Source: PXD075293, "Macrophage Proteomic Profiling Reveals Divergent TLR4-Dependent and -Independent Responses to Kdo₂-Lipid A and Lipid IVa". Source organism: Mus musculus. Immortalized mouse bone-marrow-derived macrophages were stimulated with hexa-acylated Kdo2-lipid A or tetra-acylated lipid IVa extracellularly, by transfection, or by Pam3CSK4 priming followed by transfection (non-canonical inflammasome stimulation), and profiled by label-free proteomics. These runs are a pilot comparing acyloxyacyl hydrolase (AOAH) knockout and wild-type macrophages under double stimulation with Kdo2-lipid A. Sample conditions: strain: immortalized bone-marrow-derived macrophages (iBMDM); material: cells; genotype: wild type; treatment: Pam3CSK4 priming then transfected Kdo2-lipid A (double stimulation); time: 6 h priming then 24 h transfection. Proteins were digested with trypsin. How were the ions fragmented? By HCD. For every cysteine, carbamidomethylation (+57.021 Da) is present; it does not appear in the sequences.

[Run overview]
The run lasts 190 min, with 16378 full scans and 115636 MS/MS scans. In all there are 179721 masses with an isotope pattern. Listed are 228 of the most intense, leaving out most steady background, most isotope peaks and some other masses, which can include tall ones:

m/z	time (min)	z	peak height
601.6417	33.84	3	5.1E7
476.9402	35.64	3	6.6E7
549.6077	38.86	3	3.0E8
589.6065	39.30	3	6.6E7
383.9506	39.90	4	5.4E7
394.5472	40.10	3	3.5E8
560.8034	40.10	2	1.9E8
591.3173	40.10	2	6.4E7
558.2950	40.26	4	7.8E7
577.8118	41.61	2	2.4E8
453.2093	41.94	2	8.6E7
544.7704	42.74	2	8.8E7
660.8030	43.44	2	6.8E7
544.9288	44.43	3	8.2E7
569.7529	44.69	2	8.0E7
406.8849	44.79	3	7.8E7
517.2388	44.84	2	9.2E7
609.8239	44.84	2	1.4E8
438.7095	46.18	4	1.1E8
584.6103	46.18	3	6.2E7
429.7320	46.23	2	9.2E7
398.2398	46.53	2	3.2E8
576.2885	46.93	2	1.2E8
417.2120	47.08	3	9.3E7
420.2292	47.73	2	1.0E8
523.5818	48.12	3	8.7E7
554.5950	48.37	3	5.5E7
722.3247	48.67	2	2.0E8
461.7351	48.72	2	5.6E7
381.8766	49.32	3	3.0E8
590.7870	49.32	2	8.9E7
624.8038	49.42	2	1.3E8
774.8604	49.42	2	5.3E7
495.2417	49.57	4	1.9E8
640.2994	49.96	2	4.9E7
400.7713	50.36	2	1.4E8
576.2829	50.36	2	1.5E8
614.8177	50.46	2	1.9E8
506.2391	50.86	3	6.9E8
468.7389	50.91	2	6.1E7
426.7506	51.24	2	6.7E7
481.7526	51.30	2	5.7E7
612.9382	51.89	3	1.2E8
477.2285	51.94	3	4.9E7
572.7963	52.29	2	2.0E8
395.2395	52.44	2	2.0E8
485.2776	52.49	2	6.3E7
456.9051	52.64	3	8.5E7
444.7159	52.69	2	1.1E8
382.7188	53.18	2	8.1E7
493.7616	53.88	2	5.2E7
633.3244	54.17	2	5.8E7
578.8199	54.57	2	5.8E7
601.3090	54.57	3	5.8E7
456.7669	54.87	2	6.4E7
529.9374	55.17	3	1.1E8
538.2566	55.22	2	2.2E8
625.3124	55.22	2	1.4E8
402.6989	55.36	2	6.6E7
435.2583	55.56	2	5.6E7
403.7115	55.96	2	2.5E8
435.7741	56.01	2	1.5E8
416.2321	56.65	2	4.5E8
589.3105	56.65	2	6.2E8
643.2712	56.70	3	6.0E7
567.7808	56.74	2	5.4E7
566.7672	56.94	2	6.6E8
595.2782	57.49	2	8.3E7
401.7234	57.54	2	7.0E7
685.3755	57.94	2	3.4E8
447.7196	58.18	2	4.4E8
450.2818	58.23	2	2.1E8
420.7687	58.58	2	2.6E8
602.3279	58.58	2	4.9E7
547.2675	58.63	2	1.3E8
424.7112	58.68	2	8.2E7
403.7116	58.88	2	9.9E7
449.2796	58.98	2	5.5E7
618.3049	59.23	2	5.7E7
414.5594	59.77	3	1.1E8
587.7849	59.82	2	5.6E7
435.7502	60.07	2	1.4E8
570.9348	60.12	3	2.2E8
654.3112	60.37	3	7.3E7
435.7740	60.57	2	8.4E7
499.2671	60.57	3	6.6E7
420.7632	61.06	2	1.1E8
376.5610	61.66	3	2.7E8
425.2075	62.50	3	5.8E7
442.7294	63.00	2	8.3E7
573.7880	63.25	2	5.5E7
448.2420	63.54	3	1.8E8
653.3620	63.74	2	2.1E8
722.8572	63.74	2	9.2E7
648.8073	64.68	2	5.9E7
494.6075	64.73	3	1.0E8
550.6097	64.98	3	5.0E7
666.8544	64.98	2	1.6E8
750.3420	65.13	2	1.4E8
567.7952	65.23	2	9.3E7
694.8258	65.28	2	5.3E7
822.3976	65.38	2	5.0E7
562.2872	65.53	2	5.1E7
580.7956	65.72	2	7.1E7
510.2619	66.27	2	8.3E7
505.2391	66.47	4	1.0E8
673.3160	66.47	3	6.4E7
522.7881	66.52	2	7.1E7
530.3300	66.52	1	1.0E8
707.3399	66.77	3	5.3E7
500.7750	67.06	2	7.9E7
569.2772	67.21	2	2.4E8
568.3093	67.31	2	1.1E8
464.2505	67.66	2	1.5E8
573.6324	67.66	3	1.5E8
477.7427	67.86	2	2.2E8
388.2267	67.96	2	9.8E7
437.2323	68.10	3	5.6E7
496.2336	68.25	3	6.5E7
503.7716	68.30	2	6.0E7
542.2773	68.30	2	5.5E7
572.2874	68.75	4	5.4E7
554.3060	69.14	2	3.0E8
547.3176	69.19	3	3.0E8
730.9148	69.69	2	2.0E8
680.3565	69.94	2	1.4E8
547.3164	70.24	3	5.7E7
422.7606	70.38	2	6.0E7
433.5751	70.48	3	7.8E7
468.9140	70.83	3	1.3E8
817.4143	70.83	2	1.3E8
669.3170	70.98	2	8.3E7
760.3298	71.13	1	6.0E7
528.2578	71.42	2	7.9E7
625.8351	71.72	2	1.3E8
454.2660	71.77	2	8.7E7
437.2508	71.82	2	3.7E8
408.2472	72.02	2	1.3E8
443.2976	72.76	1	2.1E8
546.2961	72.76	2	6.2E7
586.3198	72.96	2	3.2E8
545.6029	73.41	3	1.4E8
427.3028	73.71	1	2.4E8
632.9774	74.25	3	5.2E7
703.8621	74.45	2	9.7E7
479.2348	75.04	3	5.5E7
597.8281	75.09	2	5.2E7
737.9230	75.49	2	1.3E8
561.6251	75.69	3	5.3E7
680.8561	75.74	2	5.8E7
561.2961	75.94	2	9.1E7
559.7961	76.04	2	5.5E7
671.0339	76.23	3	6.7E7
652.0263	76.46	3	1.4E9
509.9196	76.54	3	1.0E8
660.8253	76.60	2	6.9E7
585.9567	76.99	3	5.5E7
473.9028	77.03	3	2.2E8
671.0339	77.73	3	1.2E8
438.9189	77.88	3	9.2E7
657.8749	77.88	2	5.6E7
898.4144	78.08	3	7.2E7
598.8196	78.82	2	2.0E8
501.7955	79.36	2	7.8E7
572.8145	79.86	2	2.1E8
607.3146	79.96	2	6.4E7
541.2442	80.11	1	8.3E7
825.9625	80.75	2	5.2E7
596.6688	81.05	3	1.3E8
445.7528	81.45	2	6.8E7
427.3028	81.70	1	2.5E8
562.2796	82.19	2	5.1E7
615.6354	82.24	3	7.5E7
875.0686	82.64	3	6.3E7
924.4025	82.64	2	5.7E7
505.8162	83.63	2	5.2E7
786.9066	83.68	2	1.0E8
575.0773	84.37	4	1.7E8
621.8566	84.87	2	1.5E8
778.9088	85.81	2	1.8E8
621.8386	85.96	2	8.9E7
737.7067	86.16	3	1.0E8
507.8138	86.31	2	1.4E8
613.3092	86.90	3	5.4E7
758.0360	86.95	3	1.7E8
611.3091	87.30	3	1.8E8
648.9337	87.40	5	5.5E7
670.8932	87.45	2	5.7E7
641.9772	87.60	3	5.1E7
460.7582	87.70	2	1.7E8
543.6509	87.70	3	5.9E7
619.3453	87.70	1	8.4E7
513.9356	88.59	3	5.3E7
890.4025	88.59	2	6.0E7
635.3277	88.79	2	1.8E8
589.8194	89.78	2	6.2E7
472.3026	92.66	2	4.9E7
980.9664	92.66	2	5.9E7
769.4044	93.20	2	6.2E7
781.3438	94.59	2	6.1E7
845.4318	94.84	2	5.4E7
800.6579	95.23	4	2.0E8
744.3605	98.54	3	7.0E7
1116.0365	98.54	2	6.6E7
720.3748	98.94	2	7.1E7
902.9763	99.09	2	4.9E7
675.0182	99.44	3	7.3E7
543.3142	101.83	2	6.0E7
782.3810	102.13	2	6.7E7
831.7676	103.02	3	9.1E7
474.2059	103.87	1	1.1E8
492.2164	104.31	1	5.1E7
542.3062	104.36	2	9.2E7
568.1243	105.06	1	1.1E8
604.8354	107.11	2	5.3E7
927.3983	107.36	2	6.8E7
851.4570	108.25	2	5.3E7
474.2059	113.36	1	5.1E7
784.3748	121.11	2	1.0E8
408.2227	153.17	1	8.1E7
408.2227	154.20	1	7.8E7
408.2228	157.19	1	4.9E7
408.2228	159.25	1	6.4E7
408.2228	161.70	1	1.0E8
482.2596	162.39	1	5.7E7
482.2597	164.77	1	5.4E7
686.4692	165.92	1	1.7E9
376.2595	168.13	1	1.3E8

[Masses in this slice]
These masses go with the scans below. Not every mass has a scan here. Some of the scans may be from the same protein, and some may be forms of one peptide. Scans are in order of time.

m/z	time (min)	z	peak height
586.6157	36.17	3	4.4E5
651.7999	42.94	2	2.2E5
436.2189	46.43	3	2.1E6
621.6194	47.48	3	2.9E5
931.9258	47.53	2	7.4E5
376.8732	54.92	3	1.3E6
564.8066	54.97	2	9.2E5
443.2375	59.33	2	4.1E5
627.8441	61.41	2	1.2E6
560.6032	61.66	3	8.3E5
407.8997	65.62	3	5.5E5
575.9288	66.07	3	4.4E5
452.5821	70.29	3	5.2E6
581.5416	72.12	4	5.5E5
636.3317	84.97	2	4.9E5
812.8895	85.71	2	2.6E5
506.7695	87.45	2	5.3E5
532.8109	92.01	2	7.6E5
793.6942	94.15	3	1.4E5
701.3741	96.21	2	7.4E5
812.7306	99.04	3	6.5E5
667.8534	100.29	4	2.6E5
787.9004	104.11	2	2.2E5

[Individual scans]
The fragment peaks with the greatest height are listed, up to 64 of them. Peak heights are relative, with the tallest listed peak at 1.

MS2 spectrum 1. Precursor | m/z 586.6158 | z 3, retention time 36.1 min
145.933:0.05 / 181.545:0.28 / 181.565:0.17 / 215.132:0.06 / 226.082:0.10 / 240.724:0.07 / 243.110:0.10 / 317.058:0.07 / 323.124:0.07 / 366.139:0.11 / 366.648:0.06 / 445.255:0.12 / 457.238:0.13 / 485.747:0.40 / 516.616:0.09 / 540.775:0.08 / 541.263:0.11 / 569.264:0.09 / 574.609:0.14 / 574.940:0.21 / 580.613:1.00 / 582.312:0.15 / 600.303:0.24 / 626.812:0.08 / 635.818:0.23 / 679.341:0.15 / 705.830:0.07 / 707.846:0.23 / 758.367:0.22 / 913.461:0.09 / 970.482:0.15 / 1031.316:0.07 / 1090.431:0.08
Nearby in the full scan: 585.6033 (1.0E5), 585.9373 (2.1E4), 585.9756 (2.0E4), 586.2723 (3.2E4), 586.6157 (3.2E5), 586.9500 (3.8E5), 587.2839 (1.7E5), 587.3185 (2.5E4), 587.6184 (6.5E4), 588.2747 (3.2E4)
Putative IDs: {"QNTGSATQGPAYHGVNR": "99%"}
Peak assignments:
  226.08 b(2)-NH3
  243.11 b(2)
  445.26 y(4)
  457.24 y(8)++
  485.75 y(9)++
  541.26 y(10)-NH3++
  580.61 parent-H2O+++
  582.31 y(5)
  600.30 y(11)++
  626.81 y(12)-H2O++
  635.82 y(12)++
  679.34 y(13)++
  707.85 y(14)++
  758.37 y(15)++
  913.46 y(8)
  970.48 y(9)

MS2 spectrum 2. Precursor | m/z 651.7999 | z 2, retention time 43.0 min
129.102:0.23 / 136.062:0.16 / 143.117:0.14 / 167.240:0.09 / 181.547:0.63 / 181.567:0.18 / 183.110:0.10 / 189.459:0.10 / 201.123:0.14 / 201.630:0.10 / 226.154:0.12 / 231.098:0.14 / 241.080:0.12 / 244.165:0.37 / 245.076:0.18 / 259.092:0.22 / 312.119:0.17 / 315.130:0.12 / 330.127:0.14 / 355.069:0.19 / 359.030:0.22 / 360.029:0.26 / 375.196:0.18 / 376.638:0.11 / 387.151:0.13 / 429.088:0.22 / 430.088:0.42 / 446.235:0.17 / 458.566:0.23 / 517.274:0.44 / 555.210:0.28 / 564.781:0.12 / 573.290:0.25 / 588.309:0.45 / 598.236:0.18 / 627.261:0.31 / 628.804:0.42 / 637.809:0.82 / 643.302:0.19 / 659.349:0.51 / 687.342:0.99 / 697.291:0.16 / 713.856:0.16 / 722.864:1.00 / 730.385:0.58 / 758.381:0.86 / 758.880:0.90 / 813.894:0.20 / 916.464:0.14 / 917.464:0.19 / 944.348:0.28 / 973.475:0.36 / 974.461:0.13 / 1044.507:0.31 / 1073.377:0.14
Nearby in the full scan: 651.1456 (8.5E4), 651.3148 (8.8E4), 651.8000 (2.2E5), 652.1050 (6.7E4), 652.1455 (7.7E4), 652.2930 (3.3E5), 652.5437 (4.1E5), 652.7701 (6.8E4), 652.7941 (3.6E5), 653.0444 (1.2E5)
Putative IDs: {"EEAGGEAAAAAAER": "99%"}
Peak assignments:
  231.10 a(2)
  241.08 b(2)-H2O
  259.09 b(2)
  312.12 b(3)-H2O
  315.13 int EAGG
  330.13 b(3)
  375.20 y(3)
  387.15 b(4)
  446.24 y(4)
  517.27 y(5)
  555.21 b(6)-H2O
  588.31 y(6)
  659.35 y(7)
  730.39 y(8)
  973.48 y(11)
  1044.51 y(12)

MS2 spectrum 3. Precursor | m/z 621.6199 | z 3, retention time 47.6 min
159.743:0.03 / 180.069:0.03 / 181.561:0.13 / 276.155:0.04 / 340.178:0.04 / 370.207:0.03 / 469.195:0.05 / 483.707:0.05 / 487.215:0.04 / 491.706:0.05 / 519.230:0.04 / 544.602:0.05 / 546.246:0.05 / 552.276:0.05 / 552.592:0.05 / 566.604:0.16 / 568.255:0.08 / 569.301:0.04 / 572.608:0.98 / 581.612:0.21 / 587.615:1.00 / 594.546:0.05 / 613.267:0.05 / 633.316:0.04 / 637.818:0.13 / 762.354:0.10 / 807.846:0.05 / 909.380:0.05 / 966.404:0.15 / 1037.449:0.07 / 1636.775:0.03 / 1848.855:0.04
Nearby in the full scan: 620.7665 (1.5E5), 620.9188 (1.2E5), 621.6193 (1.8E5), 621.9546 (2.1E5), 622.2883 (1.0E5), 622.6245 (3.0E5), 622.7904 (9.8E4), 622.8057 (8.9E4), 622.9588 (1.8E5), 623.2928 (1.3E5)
Putative IDs: {"QLQQAQEAGM[+15.9949]EEEVEK": "99%"}
Peak assignments:
  276.16 y(2)
  370.21 b(3)
  483.71 y(8)++
  519.23 y(9)++
  552.28 b(5)-NH3
  569.30 b(5)
  633.32 y(5)
  762.35 y(6)
  909.38 y(7)
  966.40 y(8)
  1037.45 y(9)

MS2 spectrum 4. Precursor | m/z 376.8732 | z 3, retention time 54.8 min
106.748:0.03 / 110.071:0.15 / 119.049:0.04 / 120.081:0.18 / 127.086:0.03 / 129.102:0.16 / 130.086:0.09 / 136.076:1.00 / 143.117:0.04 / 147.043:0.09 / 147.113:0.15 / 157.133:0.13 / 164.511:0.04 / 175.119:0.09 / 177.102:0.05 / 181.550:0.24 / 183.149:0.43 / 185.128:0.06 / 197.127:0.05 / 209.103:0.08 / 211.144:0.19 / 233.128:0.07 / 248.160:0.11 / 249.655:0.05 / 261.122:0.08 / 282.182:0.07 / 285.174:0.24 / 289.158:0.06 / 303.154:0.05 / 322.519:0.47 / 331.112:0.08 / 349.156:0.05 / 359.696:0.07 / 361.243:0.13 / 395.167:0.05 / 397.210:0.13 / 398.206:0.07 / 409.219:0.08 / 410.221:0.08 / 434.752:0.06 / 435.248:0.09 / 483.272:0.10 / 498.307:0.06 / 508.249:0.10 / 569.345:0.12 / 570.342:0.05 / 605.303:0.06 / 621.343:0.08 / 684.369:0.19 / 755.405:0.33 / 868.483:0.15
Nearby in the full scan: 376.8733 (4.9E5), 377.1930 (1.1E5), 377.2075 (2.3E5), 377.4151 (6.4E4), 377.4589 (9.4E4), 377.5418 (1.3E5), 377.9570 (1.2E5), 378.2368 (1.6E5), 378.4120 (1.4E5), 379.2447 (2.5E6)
Putative IDs: {"YPLADAHLTK": "99%"}
Peak assignments:
  110.07 Imm-H
  129.10 y(1)-H2O
  130.09 y(1)-NH3
  136.08 Imm-Y
  147.11 y(1)
  157.13 int LA-CO
  183.15 int PL-CO
  185.13 int LA
  209.10 int AH
  211.14 int PL
  233.13 a(2)
  248.16 y(2)
  249.66 y(4)++
  261.12 b(2)
  282.18 int PLA
  285.17 y(5)++
  322.52 y(9)+++
  361.24 y(3)
  395.17 int ADAH
  397.21 int PLAD
  434.75 y(8)++
  483.27 y(9)++
  498.31 y(4)
  569.35 y(5)
  605.30 int PLADAH
  684.37 y(6)
  755.41 y(7)
  868.48 y(8)

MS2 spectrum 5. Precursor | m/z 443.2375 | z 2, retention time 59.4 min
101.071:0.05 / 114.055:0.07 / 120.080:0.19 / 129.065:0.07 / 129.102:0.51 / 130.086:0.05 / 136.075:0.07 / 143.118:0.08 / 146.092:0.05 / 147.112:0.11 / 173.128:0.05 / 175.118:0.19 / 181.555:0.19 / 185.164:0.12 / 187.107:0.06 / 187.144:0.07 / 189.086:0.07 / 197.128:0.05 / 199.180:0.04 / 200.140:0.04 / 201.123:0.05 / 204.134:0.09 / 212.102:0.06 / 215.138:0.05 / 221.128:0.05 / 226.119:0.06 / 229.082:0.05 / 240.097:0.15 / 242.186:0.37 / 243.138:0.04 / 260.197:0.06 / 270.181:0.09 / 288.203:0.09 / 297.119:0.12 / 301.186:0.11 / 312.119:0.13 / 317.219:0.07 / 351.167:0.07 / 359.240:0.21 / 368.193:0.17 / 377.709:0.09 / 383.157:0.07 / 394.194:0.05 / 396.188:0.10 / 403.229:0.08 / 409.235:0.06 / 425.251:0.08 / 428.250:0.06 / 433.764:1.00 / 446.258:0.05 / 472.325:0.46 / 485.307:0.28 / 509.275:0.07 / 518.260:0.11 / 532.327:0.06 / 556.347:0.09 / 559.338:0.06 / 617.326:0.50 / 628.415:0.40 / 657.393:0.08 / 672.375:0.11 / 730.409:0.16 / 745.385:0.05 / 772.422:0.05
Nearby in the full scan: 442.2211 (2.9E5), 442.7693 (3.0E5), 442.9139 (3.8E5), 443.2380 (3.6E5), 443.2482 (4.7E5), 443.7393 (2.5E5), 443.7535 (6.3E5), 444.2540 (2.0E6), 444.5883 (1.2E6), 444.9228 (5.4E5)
Putative IDs: {"[+42.0106]-ADTAPQLK": "90%"}
Peak assignments:
  101.07 Imm-Q
  114.06 b(1)
  129.10 y(1)-H2O
  130.09 y(1)-NH3
  147.11 y(1)
  229.08 b(2)
  242.19 y(2)-H2O
  260.20 y(2)
  312.12 b(3)-H2O
  377.71 y(7)-H2O++
  383.16 b(4)-H2O
  485.31 y(4)
  556.35 y(5)
  657.39 y(6)
  772.42 y(7)

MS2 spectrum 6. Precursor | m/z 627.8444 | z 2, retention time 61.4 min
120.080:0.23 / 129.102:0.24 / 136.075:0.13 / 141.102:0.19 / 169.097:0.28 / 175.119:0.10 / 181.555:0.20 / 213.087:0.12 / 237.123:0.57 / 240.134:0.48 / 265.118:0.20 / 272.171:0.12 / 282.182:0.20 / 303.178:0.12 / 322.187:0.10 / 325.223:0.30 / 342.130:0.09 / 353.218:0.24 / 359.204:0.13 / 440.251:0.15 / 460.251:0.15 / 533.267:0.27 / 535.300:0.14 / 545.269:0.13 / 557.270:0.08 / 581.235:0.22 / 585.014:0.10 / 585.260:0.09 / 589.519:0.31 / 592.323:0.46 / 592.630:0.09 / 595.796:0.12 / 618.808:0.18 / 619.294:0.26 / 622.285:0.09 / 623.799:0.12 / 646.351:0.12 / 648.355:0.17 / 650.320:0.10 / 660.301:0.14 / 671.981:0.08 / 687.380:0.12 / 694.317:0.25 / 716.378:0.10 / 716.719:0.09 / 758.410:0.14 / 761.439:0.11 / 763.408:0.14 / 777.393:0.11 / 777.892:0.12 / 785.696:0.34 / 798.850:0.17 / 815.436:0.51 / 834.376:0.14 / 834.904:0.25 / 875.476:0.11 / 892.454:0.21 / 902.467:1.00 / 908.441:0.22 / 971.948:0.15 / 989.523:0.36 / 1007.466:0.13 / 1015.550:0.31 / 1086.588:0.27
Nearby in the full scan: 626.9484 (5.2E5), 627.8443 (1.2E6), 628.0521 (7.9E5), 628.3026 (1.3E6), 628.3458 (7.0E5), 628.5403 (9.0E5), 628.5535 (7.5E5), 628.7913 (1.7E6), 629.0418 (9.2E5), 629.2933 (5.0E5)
Putative IDs: {"APALSGANLTSPR": "99%"}
Peak assignments:
  141.10 a(2)
  169.10 b(2)
  175.12 y(1)
  240.13 b(3)
  272.17 y(2)
  282.18 int PAL
  325.22 a(4)
  353.22 b(4)
  359.20 y(3)
  440.25 b(5)
  460.25 y(4)
  592.32 y(12)++
  687.38 y(6)
  758.41 y(7)
  815.44 y(8)
  902.47 y(9)
  1015.55 y(10)
  1086.59 y(11)

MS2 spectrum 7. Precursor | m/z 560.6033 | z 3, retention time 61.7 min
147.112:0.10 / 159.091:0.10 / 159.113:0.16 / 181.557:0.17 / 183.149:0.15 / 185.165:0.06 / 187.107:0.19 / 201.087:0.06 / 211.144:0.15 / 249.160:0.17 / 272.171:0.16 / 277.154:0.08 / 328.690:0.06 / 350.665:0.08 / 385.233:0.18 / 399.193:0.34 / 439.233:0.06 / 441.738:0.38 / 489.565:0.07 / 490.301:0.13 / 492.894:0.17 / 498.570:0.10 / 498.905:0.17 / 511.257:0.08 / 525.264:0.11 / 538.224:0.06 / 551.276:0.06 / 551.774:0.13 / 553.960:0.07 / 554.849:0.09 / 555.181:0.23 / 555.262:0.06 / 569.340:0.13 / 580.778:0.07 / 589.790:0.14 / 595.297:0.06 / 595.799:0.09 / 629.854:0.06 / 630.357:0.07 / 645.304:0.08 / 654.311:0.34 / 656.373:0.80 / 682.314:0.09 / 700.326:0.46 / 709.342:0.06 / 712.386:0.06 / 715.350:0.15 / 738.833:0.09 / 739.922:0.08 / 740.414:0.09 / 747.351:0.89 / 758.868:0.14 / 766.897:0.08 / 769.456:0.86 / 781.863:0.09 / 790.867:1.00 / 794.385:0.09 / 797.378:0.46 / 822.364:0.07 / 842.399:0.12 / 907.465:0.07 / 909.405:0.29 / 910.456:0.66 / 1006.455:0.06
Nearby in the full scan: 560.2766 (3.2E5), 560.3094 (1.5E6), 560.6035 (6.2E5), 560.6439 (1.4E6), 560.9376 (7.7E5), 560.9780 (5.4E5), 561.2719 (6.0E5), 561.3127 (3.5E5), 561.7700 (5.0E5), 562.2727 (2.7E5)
Putative IDs: {"VSWEEVKNEM[+15.9949]VGEK": "99%"}
Peak assignments:
  147.11 y(1)
  159.09 Imm-W
  159.11 a(2)
  187.11 b(2)
  498.57 y(12)+++
  498.91 y(12)+++ iso1
  525.26 y(9)++
  580.78 y(10)-H2O++
  589.79 y(10)++
  645.30 y(11)-H2O++
  654.31 y(11)++
  715.35 y(12)-CH4SO++
  738.83 y(12)-NH3++
  747.35 y(12)++
  758.87 y(13)-CH4SO++
  781.86 y(13)-H2O++
  790.87 y(13)++
  822.36 y(7)
Looks chimeric with: AELRDDPIISTHLAK (3+), giving b(2) 201.09, y(5) 569.34, y(6) 656.37, b(6) 700.33, y(7) 769.46, b(7) 797.38, b(8) 910.46

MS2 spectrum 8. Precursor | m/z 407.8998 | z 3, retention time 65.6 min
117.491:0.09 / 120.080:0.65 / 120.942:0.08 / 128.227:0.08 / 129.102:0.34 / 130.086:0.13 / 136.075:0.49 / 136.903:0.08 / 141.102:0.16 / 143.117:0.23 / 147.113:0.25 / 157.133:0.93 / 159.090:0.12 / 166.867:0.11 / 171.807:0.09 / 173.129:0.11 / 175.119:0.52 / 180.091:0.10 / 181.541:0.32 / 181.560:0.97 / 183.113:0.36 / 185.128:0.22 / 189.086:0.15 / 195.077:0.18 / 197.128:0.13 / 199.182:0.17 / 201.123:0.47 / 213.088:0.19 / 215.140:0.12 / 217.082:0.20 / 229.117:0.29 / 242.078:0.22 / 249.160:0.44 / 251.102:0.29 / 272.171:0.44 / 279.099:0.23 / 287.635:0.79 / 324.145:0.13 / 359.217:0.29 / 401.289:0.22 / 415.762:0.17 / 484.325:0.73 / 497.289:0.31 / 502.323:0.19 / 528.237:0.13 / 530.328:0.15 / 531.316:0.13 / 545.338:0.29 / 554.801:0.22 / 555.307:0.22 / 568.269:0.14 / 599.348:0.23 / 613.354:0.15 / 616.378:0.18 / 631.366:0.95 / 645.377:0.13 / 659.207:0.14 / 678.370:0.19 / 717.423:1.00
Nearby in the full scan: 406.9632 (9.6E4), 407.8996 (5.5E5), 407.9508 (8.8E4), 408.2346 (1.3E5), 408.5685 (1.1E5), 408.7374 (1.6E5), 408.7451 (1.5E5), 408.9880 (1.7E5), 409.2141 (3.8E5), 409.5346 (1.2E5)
Putative IDs: {"LDYITAEIKR": "99%"}
Peak assignments:
  136.08 Imm-Y
  175.12 y(1)
  201.12 a(2)
  229.12 b(2)
  359.22 y(6)++
  415.76 y(7)++
  497.29 y(8)++
  545.34 y(4)
  554.80 y(9)++
  555.31 y(9)++ iso1
  599.35 y(5)-NH3
  616.38 y(5)
  717.42 y(6)

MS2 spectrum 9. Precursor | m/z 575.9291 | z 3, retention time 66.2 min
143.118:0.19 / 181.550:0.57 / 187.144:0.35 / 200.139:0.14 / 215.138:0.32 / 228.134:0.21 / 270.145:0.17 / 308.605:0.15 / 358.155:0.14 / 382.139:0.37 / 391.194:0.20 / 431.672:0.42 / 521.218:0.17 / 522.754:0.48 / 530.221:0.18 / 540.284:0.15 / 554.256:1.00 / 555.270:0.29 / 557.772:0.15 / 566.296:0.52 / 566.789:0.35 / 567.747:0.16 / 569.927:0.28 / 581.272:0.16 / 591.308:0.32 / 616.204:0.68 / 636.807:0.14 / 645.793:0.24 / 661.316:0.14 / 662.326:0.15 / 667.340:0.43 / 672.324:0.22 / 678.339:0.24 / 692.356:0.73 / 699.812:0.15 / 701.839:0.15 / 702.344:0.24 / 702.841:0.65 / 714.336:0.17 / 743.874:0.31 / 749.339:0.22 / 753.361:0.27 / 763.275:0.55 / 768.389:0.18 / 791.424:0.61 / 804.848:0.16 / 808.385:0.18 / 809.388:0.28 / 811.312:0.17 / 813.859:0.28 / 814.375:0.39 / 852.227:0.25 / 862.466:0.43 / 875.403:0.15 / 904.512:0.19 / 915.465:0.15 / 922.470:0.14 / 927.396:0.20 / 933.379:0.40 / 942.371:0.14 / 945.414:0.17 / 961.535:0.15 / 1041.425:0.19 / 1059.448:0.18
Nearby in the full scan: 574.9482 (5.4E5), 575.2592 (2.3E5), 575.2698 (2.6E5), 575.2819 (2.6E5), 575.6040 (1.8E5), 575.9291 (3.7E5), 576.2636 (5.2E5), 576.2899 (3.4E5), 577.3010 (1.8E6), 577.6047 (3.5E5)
Putative IDs: {"VDENHSEFTLYESR": "99%"}
Peak assignments:
  391.19 y(3)
  521.22 b(9)-H2O++
  522.75 y(8)++
  530.22 b(9)++
  554.26 y(4)
  569.93 parent-H2O+++
  667.34 y(5)
  768.39 y(6)
  804.85 y(13)-H2O++
  811.31 b(7)
  813.86 y(13)++
  915.47 y(7)
  1041.43 b(9)-H2O
  1059.45 b(9)

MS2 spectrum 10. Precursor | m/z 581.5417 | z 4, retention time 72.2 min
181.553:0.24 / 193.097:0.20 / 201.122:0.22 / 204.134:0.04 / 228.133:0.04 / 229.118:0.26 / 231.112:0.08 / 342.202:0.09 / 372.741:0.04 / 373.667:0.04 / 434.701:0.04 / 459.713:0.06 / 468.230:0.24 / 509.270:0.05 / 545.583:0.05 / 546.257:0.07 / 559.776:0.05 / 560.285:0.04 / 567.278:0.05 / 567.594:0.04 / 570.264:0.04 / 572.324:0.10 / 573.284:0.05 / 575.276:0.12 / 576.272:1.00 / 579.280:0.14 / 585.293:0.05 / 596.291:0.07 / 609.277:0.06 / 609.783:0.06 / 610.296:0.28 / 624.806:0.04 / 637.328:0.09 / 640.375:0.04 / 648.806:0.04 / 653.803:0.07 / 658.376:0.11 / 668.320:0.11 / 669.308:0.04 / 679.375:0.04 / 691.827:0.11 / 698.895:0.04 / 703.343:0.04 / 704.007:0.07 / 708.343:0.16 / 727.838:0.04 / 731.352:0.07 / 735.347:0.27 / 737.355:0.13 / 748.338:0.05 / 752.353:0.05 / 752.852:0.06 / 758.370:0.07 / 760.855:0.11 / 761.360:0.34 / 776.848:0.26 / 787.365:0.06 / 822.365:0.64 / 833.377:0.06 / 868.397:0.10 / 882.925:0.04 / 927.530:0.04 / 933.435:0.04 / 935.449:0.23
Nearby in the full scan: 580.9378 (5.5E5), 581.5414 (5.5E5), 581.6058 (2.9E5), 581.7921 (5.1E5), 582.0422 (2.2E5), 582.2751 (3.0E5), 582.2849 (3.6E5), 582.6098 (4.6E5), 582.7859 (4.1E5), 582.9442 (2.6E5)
Putative IDs: {"LTDKTVIGCSGFHGDCLTLTK": "90%"}
Peak assignments:
  596.29 y(10)++
  624.81 y(11)++
  640.38 b(6)-H2O
  658.38 b(6)
  668.32 y(12)++
  737.36 b(14)++
  748.34 y(13)++
  776.85 y(14)++
  833.38 y(15)++
  882.93 y(16)++
  933.44 y(17)++
Looks chimeric with: DLINEAM[+15.9949]DVK (2+), giving b(2) 229.12, b(3) 342.20, y(5) 579.28, y(7) 822.37, y(8) 935.45

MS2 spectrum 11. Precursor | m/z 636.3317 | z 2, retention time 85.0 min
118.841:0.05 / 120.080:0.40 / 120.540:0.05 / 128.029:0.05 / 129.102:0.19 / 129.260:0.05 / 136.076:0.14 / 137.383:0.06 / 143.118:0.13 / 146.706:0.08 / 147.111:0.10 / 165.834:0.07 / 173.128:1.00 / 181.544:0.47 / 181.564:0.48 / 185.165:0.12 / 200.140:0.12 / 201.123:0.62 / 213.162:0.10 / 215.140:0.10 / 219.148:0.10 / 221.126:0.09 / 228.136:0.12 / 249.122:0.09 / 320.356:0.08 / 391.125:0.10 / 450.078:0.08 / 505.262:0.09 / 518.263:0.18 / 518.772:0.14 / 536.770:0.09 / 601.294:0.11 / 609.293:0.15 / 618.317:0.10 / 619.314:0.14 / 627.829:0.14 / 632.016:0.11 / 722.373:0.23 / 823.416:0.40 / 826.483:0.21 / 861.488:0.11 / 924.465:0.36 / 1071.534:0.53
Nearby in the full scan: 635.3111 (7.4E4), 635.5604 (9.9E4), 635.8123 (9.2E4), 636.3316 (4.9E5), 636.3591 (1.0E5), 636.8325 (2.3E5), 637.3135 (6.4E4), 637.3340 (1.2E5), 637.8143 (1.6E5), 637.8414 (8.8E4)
Putative IDs: {"TVFTTLM[+15.9949]DVTK": "99%"}
Peak assignments:
  120.08 Imm-F
  129.10 y(1)-H2O
  147.11 y(1)
  173.13 a(2)
  201.12 b(2)
  215.14 int TL
  221.13 int FT-CO
  249.12 int FT
  609.29 y(5)
  722.37 y(6)
  823.42 y(7)
  924.47 y(8)
  1071.53 y(9)

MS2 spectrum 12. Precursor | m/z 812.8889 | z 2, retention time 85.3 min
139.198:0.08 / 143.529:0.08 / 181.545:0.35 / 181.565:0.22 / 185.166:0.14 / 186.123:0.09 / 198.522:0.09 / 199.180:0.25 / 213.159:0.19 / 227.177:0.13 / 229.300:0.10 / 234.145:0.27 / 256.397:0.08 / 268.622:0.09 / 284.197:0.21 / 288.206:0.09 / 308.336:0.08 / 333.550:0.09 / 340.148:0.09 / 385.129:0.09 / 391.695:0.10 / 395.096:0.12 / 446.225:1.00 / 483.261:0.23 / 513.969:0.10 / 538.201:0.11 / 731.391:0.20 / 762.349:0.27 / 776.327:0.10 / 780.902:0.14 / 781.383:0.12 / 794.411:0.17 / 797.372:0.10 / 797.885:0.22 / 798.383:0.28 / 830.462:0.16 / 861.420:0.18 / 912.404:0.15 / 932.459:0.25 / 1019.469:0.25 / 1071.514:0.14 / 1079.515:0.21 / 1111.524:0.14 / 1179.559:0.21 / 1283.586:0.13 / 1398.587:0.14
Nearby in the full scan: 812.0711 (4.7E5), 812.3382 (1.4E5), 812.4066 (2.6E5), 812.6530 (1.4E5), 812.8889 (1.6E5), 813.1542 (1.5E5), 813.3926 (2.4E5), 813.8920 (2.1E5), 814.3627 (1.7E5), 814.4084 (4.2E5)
Putative IDs: {"ILDGM[+15.9949]FAVCGVPDSK": "99%"}
Peak assignments:
  199.18 a(2)
  227.18 b(2)
  234.15 y(2)
  446.23 y(4)
  762.35 y(7)
  861.42 y(8)
  932.46 y(9)
  1079.52 y(10)
  1179.56 b(11)
  1283.59 y(12)
  1398.59 y(13)

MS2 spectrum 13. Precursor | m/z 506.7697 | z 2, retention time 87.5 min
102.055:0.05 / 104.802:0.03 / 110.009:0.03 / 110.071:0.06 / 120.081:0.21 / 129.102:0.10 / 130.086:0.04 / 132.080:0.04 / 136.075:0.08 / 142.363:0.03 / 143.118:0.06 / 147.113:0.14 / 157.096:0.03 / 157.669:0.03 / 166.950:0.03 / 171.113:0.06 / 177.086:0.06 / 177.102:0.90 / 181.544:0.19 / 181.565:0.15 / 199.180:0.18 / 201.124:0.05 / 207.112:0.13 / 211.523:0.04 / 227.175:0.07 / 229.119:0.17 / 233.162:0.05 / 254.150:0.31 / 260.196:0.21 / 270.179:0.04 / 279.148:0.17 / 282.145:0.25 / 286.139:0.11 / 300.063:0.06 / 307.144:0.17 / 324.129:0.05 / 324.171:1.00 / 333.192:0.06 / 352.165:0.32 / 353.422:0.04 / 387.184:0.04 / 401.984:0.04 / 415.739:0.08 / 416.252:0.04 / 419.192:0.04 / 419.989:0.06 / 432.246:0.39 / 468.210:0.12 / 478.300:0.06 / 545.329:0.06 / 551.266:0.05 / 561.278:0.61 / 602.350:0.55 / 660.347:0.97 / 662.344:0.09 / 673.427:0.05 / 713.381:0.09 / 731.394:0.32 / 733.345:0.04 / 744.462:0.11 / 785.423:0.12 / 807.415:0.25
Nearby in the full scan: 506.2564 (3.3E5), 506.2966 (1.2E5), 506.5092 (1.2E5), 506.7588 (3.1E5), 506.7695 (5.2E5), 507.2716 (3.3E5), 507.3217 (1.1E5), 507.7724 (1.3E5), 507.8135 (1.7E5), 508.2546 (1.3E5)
Putative IDs: {"[-17.0265]-QAVEGLGDLK": "99%"}
Peak assignments:
  102.06 Imm-E
  129.10 y(1)-H2O
  130.09 y(1)-NH3
  147.11 y(1)
  254.15 a(3)
  260.20 y(2)
  282.15 b(3)
  286.14 int VEG
  415.74 y(8)++
  432.25 y(4)
  468.21 b(5)
  545.33 y(5)
  602.35 y(6)
  713.38 y(7)-H2O
  731.39 y(7)

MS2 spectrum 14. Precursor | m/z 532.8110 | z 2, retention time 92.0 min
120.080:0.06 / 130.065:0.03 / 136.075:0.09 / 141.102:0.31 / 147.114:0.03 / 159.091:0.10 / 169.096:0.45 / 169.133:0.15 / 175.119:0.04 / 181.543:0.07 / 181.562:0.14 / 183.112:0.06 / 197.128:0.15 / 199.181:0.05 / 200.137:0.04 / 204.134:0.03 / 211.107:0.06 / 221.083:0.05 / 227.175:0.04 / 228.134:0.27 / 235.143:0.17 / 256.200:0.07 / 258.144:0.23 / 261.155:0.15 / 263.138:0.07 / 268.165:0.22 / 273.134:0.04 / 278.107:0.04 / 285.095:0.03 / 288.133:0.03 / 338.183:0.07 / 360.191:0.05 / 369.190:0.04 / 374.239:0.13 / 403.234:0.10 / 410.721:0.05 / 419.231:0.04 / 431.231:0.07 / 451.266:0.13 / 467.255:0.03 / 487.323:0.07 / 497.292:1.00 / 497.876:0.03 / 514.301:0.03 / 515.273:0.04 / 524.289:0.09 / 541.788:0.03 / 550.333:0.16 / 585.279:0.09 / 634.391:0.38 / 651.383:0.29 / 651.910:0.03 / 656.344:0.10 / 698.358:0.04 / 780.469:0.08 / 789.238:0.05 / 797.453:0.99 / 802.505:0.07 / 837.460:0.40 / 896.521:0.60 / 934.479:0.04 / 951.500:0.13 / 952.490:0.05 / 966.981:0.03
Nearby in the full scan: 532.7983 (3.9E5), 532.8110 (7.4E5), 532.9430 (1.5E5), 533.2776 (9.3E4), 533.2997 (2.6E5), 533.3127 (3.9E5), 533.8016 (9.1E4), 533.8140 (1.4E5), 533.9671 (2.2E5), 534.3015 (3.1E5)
Putative IDs: {"APVYFILGGK": "99%"}
Peak assignments:
  120.08 Imm-F
  136.08 Imm-Y
  141.10 a(2)
  147.11 y(1)
  169.10 b(2)
  169.13 int PV-CO
  197.13 int PV
  199.18 int IL-CO
  204.13 y(2)
  227.18 int IL
  228.13 int LGG
  235.14 int VY-CO
  261.16 y(3)
  263.14 int VY
  268.17 b(3)
  360.19 int PVY
  374.24 y(4)
  403.23 a(4)
  431.23 b(4)
  487.32 y(5)
  497.29 y(9)++
  634.39 y(6)
  797.45 y(7)
  896.52 y(8)

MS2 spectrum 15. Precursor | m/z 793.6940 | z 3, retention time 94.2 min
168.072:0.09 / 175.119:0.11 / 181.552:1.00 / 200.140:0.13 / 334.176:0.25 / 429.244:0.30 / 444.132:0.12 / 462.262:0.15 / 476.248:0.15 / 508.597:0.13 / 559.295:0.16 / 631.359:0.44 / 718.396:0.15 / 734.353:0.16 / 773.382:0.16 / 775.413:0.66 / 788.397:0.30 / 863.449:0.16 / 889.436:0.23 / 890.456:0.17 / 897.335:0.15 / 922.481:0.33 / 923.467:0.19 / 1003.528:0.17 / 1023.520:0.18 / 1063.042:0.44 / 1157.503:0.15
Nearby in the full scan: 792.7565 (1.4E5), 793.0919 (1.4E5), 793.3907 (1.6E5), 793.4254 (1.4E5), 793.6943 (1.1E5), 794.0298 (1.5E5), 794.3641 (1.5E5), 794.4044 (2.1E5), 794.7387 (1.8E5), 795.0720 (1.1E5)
Putative IDs: {"VYAAATEDM[+15.9949]DCLTFGSPVLM[+15.9949]R": "90%"}
Peak assignments:
  175.12 y(1)
  334.18 b(3)
  476.25 b(5)
  631.36 y(5)
  718.40 y(6)
  775.41 y(7)
  922.48 y(8)
  1023.52 y(9)

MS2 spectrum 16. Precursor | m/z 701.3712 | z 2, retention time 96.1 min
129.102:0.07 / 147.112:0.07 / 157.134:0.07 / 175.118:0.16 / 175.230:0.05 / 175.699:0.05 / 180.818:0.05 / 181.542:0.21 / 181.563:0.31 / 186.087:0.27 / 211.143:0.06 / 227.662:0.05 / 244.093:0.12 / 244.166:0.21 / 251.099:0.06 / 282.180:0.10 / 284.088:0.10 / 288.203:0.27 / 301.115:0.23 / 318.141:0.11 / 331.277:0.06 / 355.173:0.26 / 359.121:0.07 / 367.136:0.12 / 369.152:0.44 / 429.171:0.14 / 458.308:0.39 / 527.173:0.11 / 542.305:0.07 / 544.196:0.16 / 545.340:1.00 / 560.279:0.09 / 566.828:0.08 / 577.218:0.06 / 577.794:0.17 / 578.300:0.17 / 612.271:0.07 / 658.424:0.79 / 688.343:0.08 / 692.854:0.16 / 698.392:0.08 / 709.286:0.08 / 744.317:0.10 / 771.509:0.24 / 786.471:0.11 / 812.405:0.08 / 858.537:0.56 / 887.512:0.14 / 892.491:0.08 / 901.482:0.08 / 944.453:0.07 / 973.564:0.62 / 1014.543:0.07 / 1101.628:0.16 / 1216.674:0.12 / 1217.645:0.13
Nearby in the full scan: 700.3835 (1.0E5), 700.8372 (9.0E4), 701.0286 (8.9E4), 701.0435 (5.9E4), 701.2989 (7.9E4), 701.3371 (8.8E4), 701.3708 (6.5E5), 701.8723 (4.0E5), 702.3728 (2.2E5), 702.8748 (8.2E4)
Putative IDs: {"ANDQDSLISGILR": "99%"}
Peak assignments:
  175.12 y(1)
  186.09 b(2)
  244.09 int DQ
  284.09 b(3)-NH3
  288.20 y(2)
  301.12 b(3)
  359.12 int DQD
  429.17 b(4)
  458.31 y(4)
  527.17 b(5)-NH3
  542.31 y(10)-H2O++
  544.20 b(5)
  545.34 y(5)
  658.42 y(6)
  692.85 parent-NH3++
  744.32 b(7)
  771.51 y(7)
  858.54 y(8)
  973.56 y(9)
  1101.63 y(10)

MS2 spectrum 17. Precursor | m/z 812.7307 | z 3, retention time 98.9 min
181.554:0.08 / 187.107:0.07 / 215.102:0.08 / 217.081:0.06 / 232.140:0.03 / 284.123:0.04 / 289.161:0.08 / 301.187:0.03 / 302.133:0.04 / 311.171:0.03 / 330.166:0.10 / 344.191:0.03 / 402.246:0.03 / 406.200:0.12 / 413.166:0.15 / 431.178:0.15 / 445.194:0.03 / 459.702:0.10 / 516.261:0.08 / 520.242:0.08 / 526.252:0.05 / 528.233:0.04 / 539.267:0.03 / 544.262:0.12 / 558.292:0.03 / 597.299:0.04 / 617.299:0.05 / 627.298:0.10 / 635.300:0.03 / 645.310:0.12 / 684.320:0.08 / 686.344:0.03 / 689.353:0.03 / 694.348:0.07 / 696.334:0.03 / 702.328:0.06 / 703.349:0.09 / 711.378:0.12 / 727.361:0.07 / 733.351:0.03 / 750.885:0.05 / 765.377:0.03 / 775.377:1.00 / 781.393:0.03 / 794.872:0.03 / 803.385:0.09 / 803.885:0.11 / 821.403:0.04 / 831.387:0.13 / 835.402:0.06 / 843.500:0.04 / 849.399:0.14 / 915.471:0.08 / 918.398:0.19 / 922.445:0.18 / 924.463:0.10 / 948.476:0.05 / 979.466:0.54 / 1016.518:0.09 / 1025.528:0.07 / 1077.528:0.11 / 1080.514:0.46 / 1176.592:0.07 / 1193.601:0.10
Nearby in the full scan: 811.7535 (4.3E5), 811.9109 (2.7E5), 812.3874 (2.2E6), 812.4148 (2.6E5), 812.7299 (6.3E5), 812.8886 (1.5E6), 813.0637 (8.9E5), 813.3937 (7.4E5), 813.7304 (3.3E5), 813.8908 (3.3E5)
Putative IDs: no peptide assigned

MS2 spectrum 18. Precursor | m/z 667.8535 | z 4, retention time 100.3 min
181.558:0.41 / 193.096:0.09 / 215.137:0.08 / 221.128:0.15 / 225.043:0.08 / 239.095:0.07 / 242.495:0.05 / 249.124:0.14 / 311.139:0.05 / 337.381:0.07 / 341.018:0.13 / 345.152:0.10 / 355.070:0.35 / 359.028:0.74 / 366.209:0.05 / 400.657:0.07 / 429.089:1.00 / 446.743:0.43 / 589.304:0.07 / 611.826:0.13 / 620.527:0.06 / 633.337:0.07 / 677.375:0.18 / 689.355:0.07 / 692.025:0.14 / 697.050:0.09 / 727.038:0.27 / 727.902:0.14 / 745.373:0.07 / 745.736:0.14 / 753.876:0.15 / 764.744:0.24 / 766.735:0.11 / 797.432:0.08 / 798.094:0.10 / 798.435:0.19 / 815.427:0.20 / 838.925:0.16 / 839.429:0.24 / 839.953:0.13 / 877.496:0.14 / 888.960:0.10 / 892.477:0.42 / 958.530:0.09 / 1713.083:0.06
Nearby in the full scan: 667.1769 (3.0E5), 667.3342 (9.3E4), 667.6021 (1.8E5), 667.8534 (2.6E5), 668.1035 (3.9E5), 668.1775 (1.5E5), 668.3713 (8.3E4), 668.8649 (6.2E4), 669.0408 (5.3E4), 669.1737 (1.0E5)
Putative IDs: none found

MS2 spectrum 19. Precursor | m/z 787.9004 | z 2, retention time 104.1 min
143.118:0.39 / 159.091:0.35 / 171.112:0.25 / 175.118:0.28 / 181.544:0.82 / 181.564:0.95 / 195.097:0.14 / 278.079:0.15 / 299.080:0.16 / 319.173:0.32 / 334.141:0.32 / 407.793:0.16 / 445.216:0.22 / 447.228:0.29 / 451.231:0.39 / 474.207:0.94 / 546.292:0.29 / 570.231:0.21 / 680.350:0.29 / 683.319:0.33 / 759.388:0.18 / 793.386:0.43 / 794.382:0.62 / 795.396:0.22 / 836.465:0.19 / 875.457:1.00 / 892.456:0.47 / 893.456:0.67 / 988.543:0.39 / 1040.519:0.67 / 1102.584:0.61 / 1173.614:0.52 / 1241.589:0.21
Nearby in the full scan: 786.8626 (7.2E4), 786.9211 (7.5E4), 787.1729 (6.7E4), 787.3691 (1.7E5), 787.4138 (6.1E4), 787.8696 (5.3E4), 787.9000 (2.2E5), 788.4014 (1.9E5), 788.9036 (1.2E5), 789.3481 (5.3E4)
Putative IDs: {"GSAWANLSELVQGSR": "99%"}
Peak assignments:
  159.09 Imm-W
  175.12 y(1)
  319.17 y(3)
  447.23 y(4)
  546.29 y(5)
  570.23 b(6)-NH3
  680.35 y(12)++
  683.32 b(7)-NH3
  759.39 y(14)++
  875.46 y(8)
  988.54 y(9)
  1102.58 y(10)
  1173.61 y(11)

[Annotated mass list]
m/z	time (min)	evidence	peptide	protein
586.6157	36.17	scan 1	QNTGSATQGPAYHGVNR	Arid1a
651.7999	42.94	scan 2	EEAGGEAAAAAAER	Arid1a
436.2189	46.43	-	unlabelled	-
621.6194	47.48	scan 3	QLQQAQEAGM[+15.9949]EEEVEK	Fen1
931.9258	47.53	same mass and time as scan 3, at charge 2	QLQQAQEAGM[+15.9949]EEEVEK	Fen1
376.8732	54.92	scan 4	YPLADAHLTK	Snu13
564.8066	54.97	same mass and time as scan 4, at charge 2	YPLADAHLTK	Snu13
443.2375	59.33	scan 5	[+42.0106]-ADTAPQLK	Dcps
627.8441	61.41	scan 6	APALSGANLTSPR	Srrm2
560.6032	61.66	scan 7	VSWEEVKNEM[+15.9949]VGEK	Hars1
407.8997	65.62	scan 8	LDYITAEIKR	Pfdn6
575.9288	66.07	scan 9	VDENHSEFTLYESR	Arid1a
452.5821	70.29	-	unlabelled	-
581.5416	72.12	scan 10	LTDKTVIGCSGFHGDCLTLTK	Psmb1
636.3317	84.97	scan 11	TVFTTLM[+15.9949]DVTK	Asah1
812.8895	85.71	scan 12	ILDGM[+15.9949]FAVCGVPDSK	Hars1
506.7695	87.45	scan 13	[-17.0265]-QAVEGLGDLK	Hars1
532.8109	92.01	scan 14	APVYFILGGK	Asah1
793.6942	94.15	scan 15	VYAAATEDM[+15.9949]DCLTFGSPVLM[+15.9949]R	Fen1
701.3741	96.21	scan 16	ANDQDSLISGILR	Tbc1d15
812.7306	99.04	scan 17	unlabelled	-
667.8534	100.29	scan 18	unlabelled	-
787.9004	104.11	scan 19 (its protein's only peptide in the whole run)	GSAWANLSELVQGSR	HSR domain-containing protein (A0AAG1F914) (rests on one peptide)

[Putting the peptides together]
- Scans 1, 2 and 9: 3 peptides of AT-rich interactive domain-containing protein 1A (Arid1a, A2BH40). These scans cover residues 32-45, 1513-1529 and 2242-2255 of its 2283 residues.
- Scans 3 and 15: 2 peptides of Flap endonuclease 1 (Fen1, P39749). These scans cover residues 108-123 and 170-190 of its 378 residues.
- Scans 7, 12 and 13: 3 peptides of Histidine--tRNA ligase, cytoplasmic (Hars1, Q61035). These scans cover residues 216-230, 244-257 and 294-303 of its 509 residues.
- Scans 11 and 14: 2 peptides of Acid ceramidase (Asah1, Q9WV54). These scans cover residues 276-285 and 367-377 of its 394 residues.